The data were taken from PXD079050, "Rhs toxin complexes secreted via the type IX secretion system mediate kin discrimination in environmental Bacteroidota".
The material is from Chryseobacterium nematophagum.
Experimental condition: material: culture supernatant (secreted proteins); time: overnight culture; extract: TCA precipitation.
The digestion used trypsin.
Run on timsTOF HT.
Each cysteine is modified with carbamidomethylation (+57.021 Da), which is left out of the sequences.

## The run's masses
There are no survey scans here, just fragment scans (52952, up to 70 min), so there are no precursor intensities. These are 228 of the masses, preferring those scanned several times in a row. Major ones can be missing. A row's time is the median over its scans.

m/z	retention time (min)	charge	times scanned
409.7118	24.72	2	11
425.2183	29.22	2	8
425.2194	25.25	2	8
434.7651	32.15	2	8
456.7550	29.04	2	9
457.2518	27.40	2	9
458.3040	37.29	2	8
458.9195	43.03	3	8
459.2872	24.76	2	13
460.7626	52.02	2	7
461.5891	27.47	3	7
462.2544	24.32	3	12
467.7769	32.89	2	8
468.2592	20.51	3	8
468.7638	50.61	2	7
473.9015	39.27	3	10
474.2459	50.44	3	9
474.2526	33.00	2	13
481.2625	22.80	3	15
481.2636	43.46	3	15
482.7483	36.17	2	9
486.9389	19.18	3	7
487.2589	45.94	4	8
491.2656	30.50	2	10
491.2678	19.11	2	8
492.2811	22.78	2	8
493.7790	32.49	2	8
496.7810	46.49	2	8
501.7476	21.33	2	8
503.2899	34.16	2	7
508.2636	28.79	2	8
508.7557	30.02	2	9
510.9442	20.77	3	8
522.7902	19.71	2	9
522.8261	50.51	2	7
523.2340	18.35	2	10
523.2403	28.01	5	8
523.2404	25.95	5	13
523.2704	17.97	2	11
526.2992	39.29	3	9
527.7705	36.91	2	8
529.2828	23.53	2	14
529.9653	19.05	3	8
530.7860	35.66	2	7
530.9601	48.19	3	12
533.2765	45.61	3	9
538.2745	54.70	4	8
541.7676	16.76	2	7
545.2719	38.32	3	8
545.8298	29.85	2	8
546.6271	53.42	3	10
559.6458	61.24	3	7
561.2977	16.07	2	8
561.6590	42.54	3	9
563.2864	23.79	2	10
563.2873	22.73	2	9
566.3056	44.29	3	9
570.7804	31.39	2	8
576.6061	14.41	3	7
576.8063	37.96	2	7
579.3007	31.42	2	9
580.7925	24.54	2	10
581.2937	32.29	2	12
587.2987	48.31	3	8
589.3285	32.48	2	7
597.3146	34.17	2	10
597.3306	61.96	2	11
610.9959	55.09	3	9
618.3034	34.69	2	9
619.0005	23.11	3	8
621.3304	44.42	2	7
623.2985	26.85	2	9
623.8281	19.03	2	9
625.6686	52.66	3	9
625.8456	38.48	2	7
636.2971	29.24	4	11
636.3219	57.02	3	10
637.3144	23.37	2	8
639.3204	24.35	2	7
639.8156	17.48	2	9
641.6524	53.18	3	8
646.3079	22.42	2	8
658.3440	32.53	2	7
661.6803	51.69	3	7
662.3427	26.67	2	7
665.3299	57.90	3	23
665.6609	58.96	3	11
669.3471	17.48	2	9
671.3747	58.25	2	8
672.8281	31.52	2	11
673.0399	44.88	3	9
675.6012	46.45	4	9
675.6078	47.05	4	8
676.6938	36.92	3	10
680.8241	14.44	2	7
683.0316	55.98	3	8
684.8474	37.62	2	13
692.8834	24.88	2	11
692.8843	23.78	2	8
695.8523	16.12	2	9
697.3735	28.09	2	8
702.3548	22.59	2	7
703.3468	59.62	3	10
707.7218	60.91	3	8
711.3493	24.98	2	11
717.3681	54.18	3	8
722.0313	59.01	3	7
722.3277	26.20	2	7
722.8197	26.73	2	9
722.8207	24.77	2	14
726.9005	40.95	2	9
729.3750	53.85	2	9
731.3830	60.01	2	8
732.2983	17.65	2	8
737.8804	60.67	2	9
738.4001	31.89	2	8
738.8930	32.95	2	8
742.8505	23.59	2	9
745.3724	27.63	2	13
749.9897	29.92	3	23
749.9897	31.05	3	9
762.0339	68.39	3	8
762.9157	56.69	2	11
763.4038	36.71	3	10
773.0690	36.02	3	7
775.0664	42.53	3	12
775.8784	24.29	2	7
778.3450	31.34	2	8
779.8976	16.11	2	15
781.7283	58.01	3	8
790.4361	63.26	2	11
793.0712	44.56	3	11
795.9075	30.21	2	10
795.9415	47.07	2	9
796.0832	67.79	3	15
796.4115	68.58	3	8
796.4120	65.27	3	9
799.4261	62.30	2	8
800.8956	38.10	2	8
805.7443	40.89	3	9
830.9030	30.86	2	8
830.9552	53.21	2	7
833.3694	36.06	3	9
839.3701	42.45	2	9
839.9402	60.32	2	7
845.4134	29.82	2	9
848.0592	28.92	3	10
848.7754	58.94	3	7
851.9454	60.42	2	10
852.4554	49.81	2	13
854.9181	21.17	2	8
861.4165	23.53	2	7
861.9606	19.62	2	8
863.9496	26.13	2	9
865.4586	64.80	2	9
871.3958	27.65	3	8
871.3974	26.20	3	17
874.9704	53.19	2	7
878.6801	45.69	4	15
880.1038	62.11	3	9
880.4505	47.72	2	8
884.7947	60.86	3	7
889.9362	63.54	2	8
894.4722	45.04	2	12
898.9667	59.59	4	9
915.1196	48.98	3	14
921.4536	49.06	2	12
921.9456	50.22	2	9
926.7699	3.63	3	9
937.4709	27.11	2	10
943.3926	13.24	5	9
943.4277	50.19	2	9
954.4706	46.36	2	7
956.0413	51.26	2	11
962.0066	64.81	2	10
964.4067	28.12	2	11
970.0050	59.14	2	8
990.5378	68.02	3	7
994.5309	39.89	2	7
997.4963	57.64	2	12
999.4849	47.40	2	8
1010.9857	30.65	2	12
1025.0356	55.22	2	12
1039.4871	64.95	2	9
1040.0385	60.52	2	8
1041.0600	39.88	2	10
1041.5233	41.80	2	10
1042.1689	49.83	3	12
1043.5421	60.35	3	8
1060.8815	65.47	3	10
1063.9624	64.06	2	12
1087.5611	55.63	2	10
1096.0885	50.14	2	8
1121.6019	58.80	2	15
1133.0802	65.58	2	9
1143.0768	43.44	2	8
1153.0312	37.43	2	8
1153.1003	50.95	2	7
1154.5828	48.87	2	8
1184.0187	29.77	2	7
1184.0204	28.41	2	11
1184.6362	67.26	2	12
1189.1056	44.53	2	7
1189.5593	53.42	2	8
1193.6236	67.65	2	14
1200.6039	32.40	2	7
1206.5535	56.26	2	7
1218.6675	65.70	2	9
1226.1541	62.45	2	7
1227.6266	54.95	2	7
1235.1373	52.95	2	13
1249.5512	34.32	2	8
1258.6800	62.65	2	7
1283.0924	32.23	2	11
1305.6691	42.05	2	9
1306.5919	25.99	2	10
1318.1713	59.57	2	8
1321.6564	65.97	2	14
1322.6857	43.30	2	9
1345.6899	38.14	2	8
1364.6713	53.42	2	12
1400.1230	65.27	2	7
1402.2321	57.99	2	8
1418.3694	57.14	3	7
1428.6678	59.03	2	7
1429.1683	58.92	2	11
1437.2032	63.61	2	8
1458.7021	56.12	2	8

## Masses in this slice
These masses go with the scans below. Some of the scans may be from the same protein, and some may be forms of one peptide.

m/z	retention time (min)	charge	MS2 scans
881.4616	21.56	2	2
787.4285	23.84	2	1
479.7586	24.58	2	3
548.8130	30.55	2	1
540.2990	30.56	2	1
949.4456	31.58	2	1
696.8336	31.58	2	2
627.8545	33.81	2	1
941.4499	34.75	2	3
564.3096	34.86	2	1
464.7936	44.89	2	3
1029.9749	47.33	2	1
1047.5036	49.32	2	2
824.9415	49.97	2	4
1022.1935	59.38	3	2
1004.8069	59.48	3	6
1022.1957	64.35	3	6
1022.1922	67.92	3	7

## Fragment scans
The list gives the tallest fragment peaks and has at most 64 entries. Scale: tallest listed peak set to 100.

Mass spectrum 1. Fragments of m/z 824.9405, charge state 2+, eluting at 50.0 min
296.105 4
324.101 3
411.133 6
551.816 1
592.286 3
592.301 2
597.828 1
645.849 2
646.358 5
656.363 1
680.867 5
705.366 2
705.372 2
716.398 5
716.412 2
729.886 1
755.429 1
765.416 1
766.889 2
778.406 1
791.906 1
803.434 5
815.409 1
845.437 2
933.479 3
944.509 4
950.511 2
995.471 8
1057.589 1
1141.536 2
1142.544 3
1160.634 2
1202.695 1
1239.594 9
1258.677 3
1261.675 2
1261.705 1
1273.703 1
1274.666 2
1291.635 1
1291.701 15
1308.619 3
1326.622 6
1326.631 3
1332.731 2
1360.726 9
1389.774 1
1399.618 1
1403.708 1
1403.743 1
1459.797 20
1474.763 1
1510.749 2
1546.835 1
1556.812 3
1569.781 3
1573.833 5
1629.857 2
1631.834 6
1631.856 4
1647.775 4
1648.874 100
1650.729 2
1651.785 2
Fragment matches:
592.286  b5+
597.828  y11++
646.358  y12++
680.867  b12++
705.372  b6+
716.398  y7+
845.437  y8+
933.479  b8+
944.509  y9+
1057.589  y10+
1160.634  b10+
1273.703  y12-H2O+
1274.666  y12-NH3+
1291.701  y12+
1332.731  a12+
1360.726  b12+
1459.797  b13+
1556.812  b14-NH3+
1573.833  b14+
1648.874  precursor+
Rank 1: (-17.03)-QFVPHLVEKVEAVNG (confidence 99%)

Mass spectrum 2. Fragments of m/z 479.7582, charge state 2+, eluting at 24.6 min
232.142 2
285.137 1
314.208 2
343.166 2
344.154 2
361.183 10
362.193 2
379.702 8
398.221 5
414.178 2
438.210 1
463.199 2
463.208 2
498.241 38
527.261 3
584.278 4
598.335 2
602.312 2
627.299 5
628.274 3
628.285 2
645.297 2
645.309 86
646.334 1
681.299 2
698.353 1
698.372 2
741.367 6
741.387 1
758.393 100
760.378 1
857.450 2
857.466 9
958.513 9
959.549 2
Fragment matches:
232.142  y2+
285.137  FH internal
314.208  b3+
344.154  y3-NH3+
361.183  y3+
379.702  y6++
398.221  LFH internal
414.178  FHE internal
498.241  y4+
527.261  LFHE internal
598.335  b5+
627.299  y5-H2O+
628.285  y5-NH3+
645.309  y5+
741.367  y6-NH3+
758.393  y6+
857.466  y7+
958.513  precursor+
Rank 1: TVLFHEGR (confidence 99%)

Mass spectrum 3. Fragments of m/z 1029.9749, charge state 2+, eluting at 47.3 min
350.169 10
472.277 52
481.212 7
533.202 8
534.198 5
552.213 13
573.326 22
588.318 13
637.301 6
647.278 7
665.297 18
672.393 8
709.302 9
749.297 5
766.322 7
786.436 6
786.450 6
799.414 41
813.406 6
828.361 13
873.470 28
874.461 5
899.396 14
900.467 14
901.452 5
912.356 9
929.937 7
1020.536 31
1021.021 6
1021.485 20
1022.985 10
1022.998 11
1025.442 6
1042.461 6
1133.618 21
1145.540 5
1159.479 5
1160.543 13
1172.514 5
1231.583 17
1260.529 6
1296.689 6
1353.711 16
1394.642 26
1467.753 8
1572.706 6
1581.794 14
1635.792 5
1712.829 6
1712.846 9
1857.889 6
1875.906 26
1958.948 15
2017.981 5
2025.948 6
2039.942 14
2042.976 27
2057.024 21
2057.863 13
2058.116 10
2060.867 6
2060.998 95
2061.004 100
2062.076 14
Fragment matches:
534.198  b4-H2O+
552.213  b4+
588.318  y5+
637.301  a5+
665.297  b5+
799.414  y7+
828.361  b6+
899.396  b7+
900.467  y8+
1159.479  b9+
1160.543  y10+
1231.583  y11+
1260.529  b10+
1394.642  y12+
1635.792  y14+
Rank 1: EMYQIYAEMTPNPNVMK (confidence 99%)

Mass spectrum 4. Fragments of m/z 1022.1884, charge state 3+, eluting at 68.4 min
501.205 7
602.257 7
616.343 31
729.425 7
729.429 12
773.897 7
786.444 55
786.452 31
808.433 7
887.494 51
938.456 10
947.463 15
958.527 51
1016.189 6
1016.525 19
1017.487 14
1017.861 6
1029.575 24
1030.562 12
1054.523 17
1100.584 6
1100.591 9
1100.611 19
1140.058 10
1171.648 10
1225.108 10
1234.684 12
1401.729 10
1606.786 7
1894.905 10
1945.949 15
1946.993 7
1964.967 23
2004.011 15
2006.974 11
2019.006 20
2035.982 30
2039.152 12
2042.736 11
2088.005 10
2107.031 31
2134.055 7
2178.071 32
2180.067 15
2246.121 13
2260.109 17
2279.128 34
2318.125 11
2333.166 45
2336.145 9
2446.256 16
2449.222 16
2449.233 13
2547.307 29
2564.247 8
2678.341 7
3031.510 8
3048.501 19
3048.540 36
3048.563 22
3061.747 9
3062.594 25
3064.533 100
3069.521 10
Fragment matches: nothing assigned
Rank 1: unassigned

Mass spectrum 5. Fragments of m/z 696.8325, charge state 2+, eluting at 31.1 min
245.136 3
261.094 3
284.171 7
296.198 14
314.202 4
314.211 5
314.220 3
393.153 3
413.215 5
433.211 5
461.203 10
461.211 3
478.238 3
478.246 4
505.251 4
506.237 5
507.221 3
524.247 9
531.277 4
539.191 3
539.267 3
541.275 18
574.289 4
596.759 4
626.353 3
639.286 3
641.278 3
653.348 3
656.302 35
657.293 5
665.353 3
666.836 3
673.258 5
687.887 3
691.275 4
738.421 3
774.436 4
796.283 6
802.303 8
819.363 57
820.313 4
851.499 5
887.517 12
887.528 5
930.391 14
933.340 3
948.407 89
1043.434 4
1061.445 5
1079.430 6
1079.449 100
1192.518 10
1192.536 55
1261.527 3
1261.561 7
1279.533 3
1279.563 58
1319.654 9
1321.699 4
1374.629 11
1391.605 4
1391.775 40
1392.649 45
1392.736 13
Fragment matches:
284.171  y2+
296.198  b3-H2O+
314.211  b3+
413.215  y3+
461.211  SLME internal
524.247  y4-NH3+
541.275  y4+
574.289  b5+
656.302  y5+
819.363  y6+
930.391  y7-H2O+
948.407  y7+
1061.445  y8-H2O+
1079.449  y8+
1192.536  y9+
1261.561  y10-H2O+
1279.563  y10+
1392.649  precursor+
Rank 1: ISLMEYDQEHK (confidence 99%)

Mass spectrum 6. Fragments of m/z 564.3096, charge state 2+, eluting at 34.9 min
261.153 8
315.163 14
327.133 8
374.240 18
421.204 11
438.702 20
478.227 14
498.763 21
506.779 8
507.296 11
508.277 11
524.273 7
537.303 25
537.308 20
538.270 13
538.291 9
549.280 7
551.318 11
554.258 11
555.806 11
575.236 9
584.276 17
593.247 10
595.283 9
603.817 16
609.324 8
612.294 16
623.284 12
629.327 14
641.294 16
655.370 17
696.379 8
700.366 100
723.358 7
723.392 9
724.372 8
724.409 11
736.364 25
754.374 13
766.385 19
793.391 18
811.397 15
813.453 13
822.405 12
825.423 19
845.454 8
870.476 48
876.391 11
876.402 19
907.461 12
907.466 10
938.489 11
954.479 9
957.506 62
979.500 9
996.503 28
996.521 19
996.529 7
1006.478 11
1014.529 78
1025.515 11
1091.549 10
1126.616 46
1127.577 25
Fragment matches:
261.153  y2+
315.163  b4+
327.133  YY internal
374.240  y3+
498.763  y9-H2O++
537.303  y4+
554.258  YYLN internal
700.366  y5+
736.364  b7-H2O+
754.374  b7+
813.453  y6+
870.476  y7+
957.506  y8+
996.521  y9-H2O+
1014.529  y9+
Rank 1: IGSGIYYLNK (confidence 99%)

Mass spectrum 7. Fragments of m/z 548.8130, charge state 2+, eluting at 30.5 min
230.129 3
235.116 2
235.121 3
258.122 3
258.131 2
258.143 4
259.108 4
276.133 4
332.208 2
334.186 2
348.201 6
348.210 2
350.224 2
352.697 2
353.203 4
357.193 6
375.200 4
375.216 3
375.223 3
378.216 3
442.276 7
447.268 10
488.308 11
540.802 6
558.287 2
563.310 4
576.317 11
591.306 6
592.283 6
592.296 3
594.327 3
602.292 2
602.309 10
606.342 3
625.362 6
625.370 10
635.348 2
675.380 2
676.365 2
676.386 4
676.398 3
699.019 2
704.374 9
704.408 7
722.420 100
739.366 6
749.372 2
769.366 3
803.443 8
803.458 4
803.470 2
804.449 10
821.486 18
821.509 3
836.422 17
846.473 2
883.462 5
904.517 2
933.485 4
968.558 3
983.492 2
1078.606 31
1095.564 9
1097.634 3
Fragment matches:
235.121  PH internal
258.122  b2-H2O+
258.143  y2-H2O+
259.108  b2-NH3+
276.133  b2+
334.186  VPH internal
348.201  PHL internal
352.697  b6-H2O++
353.203  y6-NH3++
357.193  b3-H2O+
375.200  b3+
375.223  y3+
447.268  VPHL internal
488.308  y4+
576.317  PHLVE internal
591.306  b5-H2O+
592.283  b5-NH3+
625.370  y5+
704.408  y6-H2O+
722.420  y6+
803.458  b7-H2O+
803.470  y7-H2O+
804.449  b7-NH3+
821.486  y7+
933.485  b8-NH3+
968.558  y8+
Rank 1: QFVPHLVEK (confidence 99%)

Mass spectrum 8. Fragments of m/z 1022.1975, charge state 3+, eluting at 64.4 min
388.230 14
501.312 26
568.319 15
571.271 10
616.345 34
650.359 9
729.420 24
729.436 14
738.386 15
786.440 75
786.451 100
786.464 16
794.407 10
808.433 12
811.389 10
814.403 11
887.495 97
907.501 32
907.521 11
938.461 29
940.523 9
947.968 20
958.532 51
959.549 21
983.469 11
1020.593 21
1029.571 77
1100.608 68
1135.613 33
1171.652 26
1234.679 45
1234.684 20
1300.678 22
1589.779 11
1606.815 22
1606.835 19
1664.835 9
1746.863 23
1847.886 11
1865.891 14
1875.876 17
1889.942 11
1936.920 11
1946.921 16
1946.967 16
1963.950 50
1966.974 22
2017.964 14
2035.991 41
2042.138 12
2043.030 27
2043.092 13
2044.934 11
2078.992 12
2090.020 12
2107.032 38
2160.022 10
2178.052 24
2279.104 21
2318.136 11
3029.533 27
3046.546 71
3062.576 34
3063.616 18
Fragment matches:
729.436  y6+
786.440  y15-H2O++
786.451  b7+
786.464  y7+
2017.964  b20-H2O+
2035.991  b20+
2279.104  b22+
2318.136  b23-H2O+
Rank 1: TAKMLLQGACSGCPSSTATLKN(+0.98)GIENILK (confidence 40%); else TAKMLLQGACSGCPSSTATLKNGIENILK as its M+1 isotope (confidence 15%)

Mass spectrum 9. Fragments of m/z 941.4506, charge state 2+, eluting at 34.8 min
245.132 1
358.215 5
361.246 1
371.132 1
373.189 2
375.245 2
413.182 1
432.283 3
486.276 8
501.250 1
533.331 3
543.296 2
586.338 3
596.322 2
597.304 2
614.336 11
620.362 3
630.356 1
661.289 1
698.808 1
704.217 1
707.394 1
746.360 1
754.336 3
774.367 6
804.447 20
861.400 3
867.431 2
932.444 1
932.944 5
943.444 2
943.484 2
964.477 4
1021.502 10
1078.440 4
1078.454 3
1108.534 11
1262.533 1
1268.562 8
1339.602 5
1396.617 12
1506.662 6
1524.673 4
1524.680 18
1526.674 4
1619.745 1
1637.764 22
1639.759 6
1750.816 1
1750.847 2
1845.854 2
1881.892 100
Fragment matches:
245.132  b2+
358.215  b3+
361.246  y3+
432.283  y4+
486.276  b4+
533.331  y5+
543.296  b5+
586.338  a6+
596.322  b6-H2O+
597.304  b6-NH3+
614.336  b6+
620.362  y6+
698.808  y14++
707.394  y7+
754.336  y15-NH3++
774.367  b7+
804.447  y8+
861.400  b8+
932.444  precursor-H2O++
932.944  precursor-NH3++
964.477  y9+
1021.502  y10+
1078.454  b10+
1108.534  y11+
1262.533  b12+
1268.562  y12+
1339.602  y13+
1396.617  y14+
1506.662  y15-H2O+
1524.680  y15+
1619.745  y16-H2O+
1637.764  y16+
1750.847  y17+
1881.892  precursor+
Rank 1: MLLQGACSGCPSSTATLK (confidence 99%)

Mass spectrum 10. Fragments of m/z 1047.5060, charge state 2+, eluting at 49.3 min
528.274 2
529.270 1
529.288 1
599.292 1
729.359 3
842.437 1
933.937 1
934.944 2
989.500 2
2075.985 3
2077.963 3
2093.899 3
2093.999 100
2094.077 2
Fragment matches:
529.270  y4+
599.292  b5+
729.359  y6+
842.437  y7+
933.937  y15++
989.500  y8+
2093.999  precursor+
Rank 1: NIFSHDDYLFIAEPEQR (confidence 90%)

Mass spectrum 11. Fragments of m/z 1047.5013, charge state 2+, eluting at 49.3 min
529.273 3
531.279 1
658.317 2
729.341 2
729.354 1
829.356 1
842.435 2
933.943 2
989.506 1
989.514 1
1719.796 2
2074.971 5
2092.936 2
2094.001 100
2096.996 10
Same precursor as scan 10 and at about the same time. Recurring here: scan 10's y4+, y6+, y7+, y8+ and y15++.
Fragment matches:
529.273  y4+
658.317  y5+
729.354  y6+
829.356  b7+
842.435  y7+
933.943  y15++
989.506  y8+
1719.796  y14+
2094.001  precursor+
Rank 1: NIFSHDDYLFIAEPEQR (confidence 90%)

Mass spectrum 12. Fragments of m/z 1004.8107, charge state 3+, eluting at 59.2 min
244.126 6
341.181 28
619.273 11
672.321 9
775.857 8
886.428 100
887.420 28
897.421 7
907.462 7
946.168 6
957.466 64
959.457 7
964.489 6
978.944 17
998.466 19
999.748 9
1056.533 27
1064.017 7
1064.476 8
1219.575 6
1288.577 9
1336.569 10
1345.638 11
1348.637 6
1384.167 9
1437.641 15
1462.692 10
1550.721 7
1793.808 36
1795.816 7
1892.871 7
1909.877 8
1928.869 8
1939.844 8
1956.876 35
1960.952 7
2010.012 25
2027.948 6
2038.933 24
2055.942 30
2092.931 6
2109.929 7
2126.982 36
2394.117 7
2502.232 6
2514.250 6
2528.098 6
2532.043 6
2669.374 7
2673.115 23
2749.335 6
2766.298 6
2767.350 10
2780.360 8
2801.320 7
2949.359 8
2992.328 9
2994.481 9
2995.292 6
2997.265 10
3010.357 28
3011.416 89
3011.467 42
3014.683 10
Fragment matches:
244.126  y3-NH3+
619.273  y6+
775.857  b13++
886.428  y9+
897.421  b15++
957.466  y10+
978.944  b16++
1056.533  y11+
1348.637  y13+
1437.641  b12+
1462.692  y14+
1550.721  b13+
1793.808  b15+
1928.869  a16+
1939.844  b16-NH3+
1956.876  b16+
2027.948  a17+
2038.933  b17-NH3+
2055.942  b17+
2109.929  b18-NH3+
2126.982  b18+
2394.117  b21+
Rank 1: DYTEDEQKISDILNEYVAPAVENDGGK (confidence 90%)

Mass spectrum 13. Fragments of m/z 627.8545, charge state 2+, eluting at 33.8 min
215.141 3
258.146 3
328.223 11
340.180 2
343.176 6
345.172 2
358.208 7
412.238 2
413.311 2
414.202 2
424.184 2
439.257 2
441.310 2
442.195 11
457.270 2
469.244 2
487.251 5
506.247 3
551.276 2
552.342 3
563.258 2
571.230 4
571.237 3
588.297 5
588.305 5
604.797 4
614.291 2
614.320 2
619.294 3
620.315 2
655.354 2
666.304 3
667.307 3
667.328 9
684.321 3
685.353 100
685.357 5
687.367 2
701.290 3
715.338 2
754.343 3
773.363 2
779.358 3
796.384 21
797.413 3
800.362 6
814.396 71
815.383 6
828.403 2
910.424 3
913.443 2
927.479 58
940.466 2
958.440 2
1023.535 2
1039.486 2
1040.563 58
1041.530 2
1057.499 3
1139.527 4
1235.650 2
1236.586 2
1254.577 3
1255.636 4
Fragment matches:
215.141  b2+
328.223  b3+
343.176  y6++
358.208  y3+
413.311  a4+
441.310  b4+
442.195  PTEN internal
469.244  y4-H2O+
487.251  y4+
552.342  b5-H2O+
588.297  y5+
685.353  y6+
796.384  y7-H2O+
814.396  y7+
927.479  y8+
1023.535  y9-NH3+
1040.563  y9+
Rank 1: TILIEPTENPK (confidence 99%)

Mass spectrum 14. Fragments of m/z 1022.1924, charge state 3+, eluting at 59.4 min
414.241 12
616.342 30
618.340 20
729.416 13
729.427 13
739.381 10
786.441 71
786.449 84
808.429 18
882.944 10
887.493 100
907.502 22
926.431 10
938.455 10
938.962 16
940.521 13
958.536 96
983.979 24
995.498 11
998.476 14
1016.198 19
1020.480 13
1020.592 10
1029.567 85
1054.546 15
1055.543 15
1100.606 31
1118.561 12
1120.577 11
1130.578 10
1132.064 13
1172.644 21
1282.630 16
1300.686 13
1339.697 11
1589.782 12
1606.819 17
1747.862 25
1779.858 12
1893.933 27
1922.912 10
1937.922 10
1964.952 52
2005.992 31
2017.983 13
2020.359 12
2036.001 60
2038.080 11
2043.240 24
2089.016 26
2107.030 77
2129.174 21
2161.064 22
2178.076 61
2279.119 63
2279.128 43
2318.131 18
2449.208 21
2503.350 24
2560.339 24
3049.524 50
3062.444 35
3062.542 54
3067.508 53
Fragment matches: nothing assigned
Rank 1: not identified

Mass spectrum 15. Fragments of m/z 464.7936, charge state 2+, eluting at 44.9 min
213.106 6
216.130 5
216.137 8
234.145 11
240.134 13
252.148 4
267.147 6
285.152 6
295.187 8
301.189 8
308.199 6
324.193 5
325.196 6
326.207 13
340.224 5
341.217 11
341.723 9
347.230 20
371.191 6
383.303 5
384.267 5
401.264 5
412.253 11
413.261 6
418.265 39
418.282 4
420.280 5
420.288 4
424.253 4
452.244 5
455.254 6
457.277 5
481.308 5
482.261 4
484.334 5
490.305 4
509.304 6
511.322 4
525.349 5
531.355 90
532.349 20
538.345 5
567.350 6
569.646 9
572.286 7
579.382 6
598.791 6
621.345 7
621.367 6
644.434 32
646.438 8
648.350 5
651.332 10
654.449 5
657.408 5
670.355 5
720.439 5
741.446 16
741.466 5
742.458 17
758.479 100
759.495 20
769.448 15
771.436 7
Fragment matches:
216.137  y2-H2O+
234.145  y2+
267.147  b3-H2O+
285.152  b3+
341.217  LNI internal
347.230  y3+
412.253  NILA internal
418.265  y4+
511.322  b5+
531.355  y5+
644.434  y6+
741.446  y7-NH3+
758.479  y7+
Rank 1: GLNILALSK (confidence 99%)

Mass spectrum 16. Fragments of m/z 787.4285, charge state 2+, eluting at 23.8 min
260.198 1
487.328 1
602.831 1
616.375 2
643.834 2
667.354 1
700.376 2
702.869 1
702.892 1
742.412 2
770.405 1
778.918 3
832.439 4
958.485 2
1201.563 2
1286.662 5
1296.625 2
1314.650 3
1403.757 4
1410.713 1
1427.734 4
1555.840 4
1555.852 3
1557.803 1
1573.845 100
Fragment matches:
260.198  y2+
487.328  y4+
616.375  y5+
742.412  b7+
778.918  precursor-NH3++
832.439  y7+
958.485  b9+
1201.563  b11+
1286.662  a12+
1296.625  b12-H2O+
1314.650  b12+
1403.757  y12+
1410.713  b13-NH3+
1427.734  b13+
1573.845  precursor+
Rank 1: GLAEDKKTDENLIK (confidence 99%)

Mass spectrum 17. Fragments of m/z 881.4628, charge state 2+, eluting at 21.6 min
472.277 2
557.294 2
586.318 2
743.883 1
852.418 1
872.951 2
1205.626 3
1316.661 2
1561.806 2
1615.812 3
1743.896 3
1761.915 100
Fragment matches:
472.277  y4+
557.294  b5+
586.318  y5+
743.883  b13++
852.418  y7+
872.951  precursor-NH3++
1205.626  y10+
1316.661  y11-H2O+
1561.806  y13+
1615.812  b14+
1761.915  precursor+
Rank 1: ISNLEPQKHENPVEK (confidence 99%)

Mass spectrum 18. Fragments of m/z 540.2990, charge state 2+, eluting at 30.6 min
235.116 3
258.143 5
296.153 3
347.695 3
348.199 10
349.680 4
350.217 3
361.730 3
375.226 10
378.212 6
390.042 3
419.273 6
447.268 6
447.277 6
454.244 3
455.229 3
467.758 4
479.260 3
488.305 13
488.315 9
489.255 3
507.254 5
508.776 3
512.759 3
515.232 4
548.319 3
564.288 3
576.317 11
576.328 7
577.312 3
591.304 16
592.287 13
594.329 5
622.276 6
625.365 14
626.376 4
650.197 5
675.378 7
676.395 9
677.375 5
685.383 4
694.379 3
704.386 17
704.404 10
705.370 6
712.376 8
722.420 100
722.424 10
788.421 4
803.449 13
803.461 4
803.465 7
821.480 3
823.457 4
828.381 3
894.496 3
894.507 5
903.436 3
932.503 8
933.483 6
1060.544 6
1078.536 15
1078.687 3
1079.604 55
Against scan 7, the neutral mass is about 17.03 Da lighter. The peaks in common include that scan's y3+, y4+, y5+, y6+ and y7+.
Fragment matches:
258.143  y2-H2O+
350.217  HLV internal
375.226  y3+
447.268  VPHL internal
455.229  b4+
479.260  HLVE internal
488.305  y4+
576.317  PHLVE internal
592.287  b5+
625.365  y5+
677.375  a6+
704.404  y6-H2O+
705.370  b6+
722.420  y6+
803.465  y7-H2O+
821.480  y7+
933.483  b8+
Rank 1: (-17.03)-QFVPHLVEK (confidence 99%)

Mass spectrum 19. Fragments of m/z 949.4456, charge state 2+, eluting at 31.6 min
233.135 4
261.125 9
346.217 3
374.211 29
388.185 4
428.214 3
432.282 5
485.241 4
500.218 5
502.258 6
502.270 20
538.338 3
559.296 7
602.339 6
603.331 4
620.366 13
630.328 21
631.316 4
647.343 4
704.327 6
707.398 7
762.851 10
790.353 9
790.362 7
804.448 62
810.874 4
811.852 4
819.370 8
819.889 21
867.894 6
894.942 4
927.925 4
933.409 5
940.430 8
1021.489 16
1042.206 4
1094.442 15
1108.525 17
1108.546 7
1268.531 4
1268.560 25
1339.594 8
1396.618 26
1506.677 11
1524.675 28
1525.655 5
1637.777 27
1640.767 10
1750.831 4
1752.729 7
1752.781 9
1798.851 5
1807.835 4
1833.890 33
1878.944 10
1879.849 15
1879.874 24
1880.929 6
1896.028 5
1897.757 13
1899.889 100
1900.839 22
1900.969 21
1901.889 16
Against scan 9, the neutral mass is about 15.99 Da heavier. Shared peaks include that scan's y10+, y11+, y12+, y13+, y14+, y15+, y16+ and y17+. Shifted by that mass: scan 9's b2+ to 261.125, b3+ to 374.211, b4+ to 502.270, b5+ to 559.296, b6+ to 630.328.
Fragment matches:
233.135  a2+
261.125  b2+
346.217  a3+
374.211  b3+
432.282  y4+
485.241  b4-NH3+
502.270  b4+
559.296  b5+
603.331  y6-NH3+
620.366  y6+
630.328  b6+
707.398  y7+
762.851  y15++
790.362  b7+
804.448  y8+
810.874  y16-NH3++
819.370  y16++
940.430  precursor-H2O++
1021.489  y10+
1094.442  b10+
1108.525  y11+
1268.560  y12+
1339.594  y13+
1396.618  y14+
1506.677  y15-H2O+
1524.675  y15+
1637.777  y16+
1750.831  y17+
Rank 1: M(+15.99)LLQGACSGCPSSTATLK (confidence 99%)

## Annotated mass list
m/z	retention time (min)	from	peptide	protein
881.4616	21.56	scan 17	ISNLEPQKHENPVEK	NifU family protein (A0A3M7L5M2)
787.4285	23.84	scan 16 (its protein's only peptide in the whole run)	GLAEDKKTDENLIK	SufE family protein (A0A3M7LFK7) (rests on one peptide)
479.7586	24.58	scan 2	TVLFHEGR	histidine kinase (A0A3M7L907)
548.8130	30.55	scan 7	QFVPHLVEK	NifU family protein (A0A3M7L5M2)
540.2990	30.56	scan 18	(-17.03)-QFVPHLVEK	NifU family protein (A0A3M7L5M2)
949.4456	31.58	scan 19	M(+15.99)LLQGACSGCPSSTATLK	NifU family protein (A0A3M7L5M2)
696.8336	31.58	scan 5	ISLMEYDQEHK	NifU family protein (A0A3M7L5M2)
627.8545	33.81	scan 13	TILIEPTENPK	NifU family protein (A0A3M7L5M2)
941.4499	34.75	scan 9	MLLQGACSGCPSSTATLK	NifU family protein (A0A3M7L5M2)
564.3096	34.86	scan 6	IGSGIYYLNK	histidine kinase (A0A3M7L907)
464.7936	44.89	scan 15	GLNILALSK	histidine kinase (A0A3M7L907)
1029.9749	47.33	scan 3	EMYQIYAEMTPNPNVMK	NifU family protein (A0A3M7L5M2)
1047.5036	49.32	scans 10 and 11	NIFSHDDYLFIAEPEQR	histidine kinase (A0A3M7L907)
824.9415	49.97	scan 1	(-17.03)-QFVPHLVEKVEAVNG	NifU family protein (A0A3M7L5M2)
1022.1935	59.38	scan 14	not assigned	-
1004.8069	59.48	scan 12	DYTEDEQKISDILNEYVAPAVENDGGK	NifU family protein (A0A3M7L5M2)
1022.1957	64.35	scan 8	TAKMLLQGACSGCPSSTATLKN(+0.98)GIENILK (only a guess)	NifU family protein (A0A3M7L5M2), if the peptide is right
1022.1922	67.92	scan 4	not assigned	-

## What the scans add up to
- Scans 1, 3, 5, 7, 9, 12, 13, 17, 18 and 19: 8 peptides of NifU family protein (D1631_16100, A0A3M7L5M2). These scans cover residues 3-13, 99-115, 192-206, 211-248, 252-269 and 278-292 of its 292 residues. Scan 8 may belong here too.
- Scans 2, 6, 10, 11 and 15: 4 peptides of histidine kinase (D1632_06145, A0A3M7L907). These scans cover residues 151-160, 188-204, 206-213 and 293-301 of its 990 residues.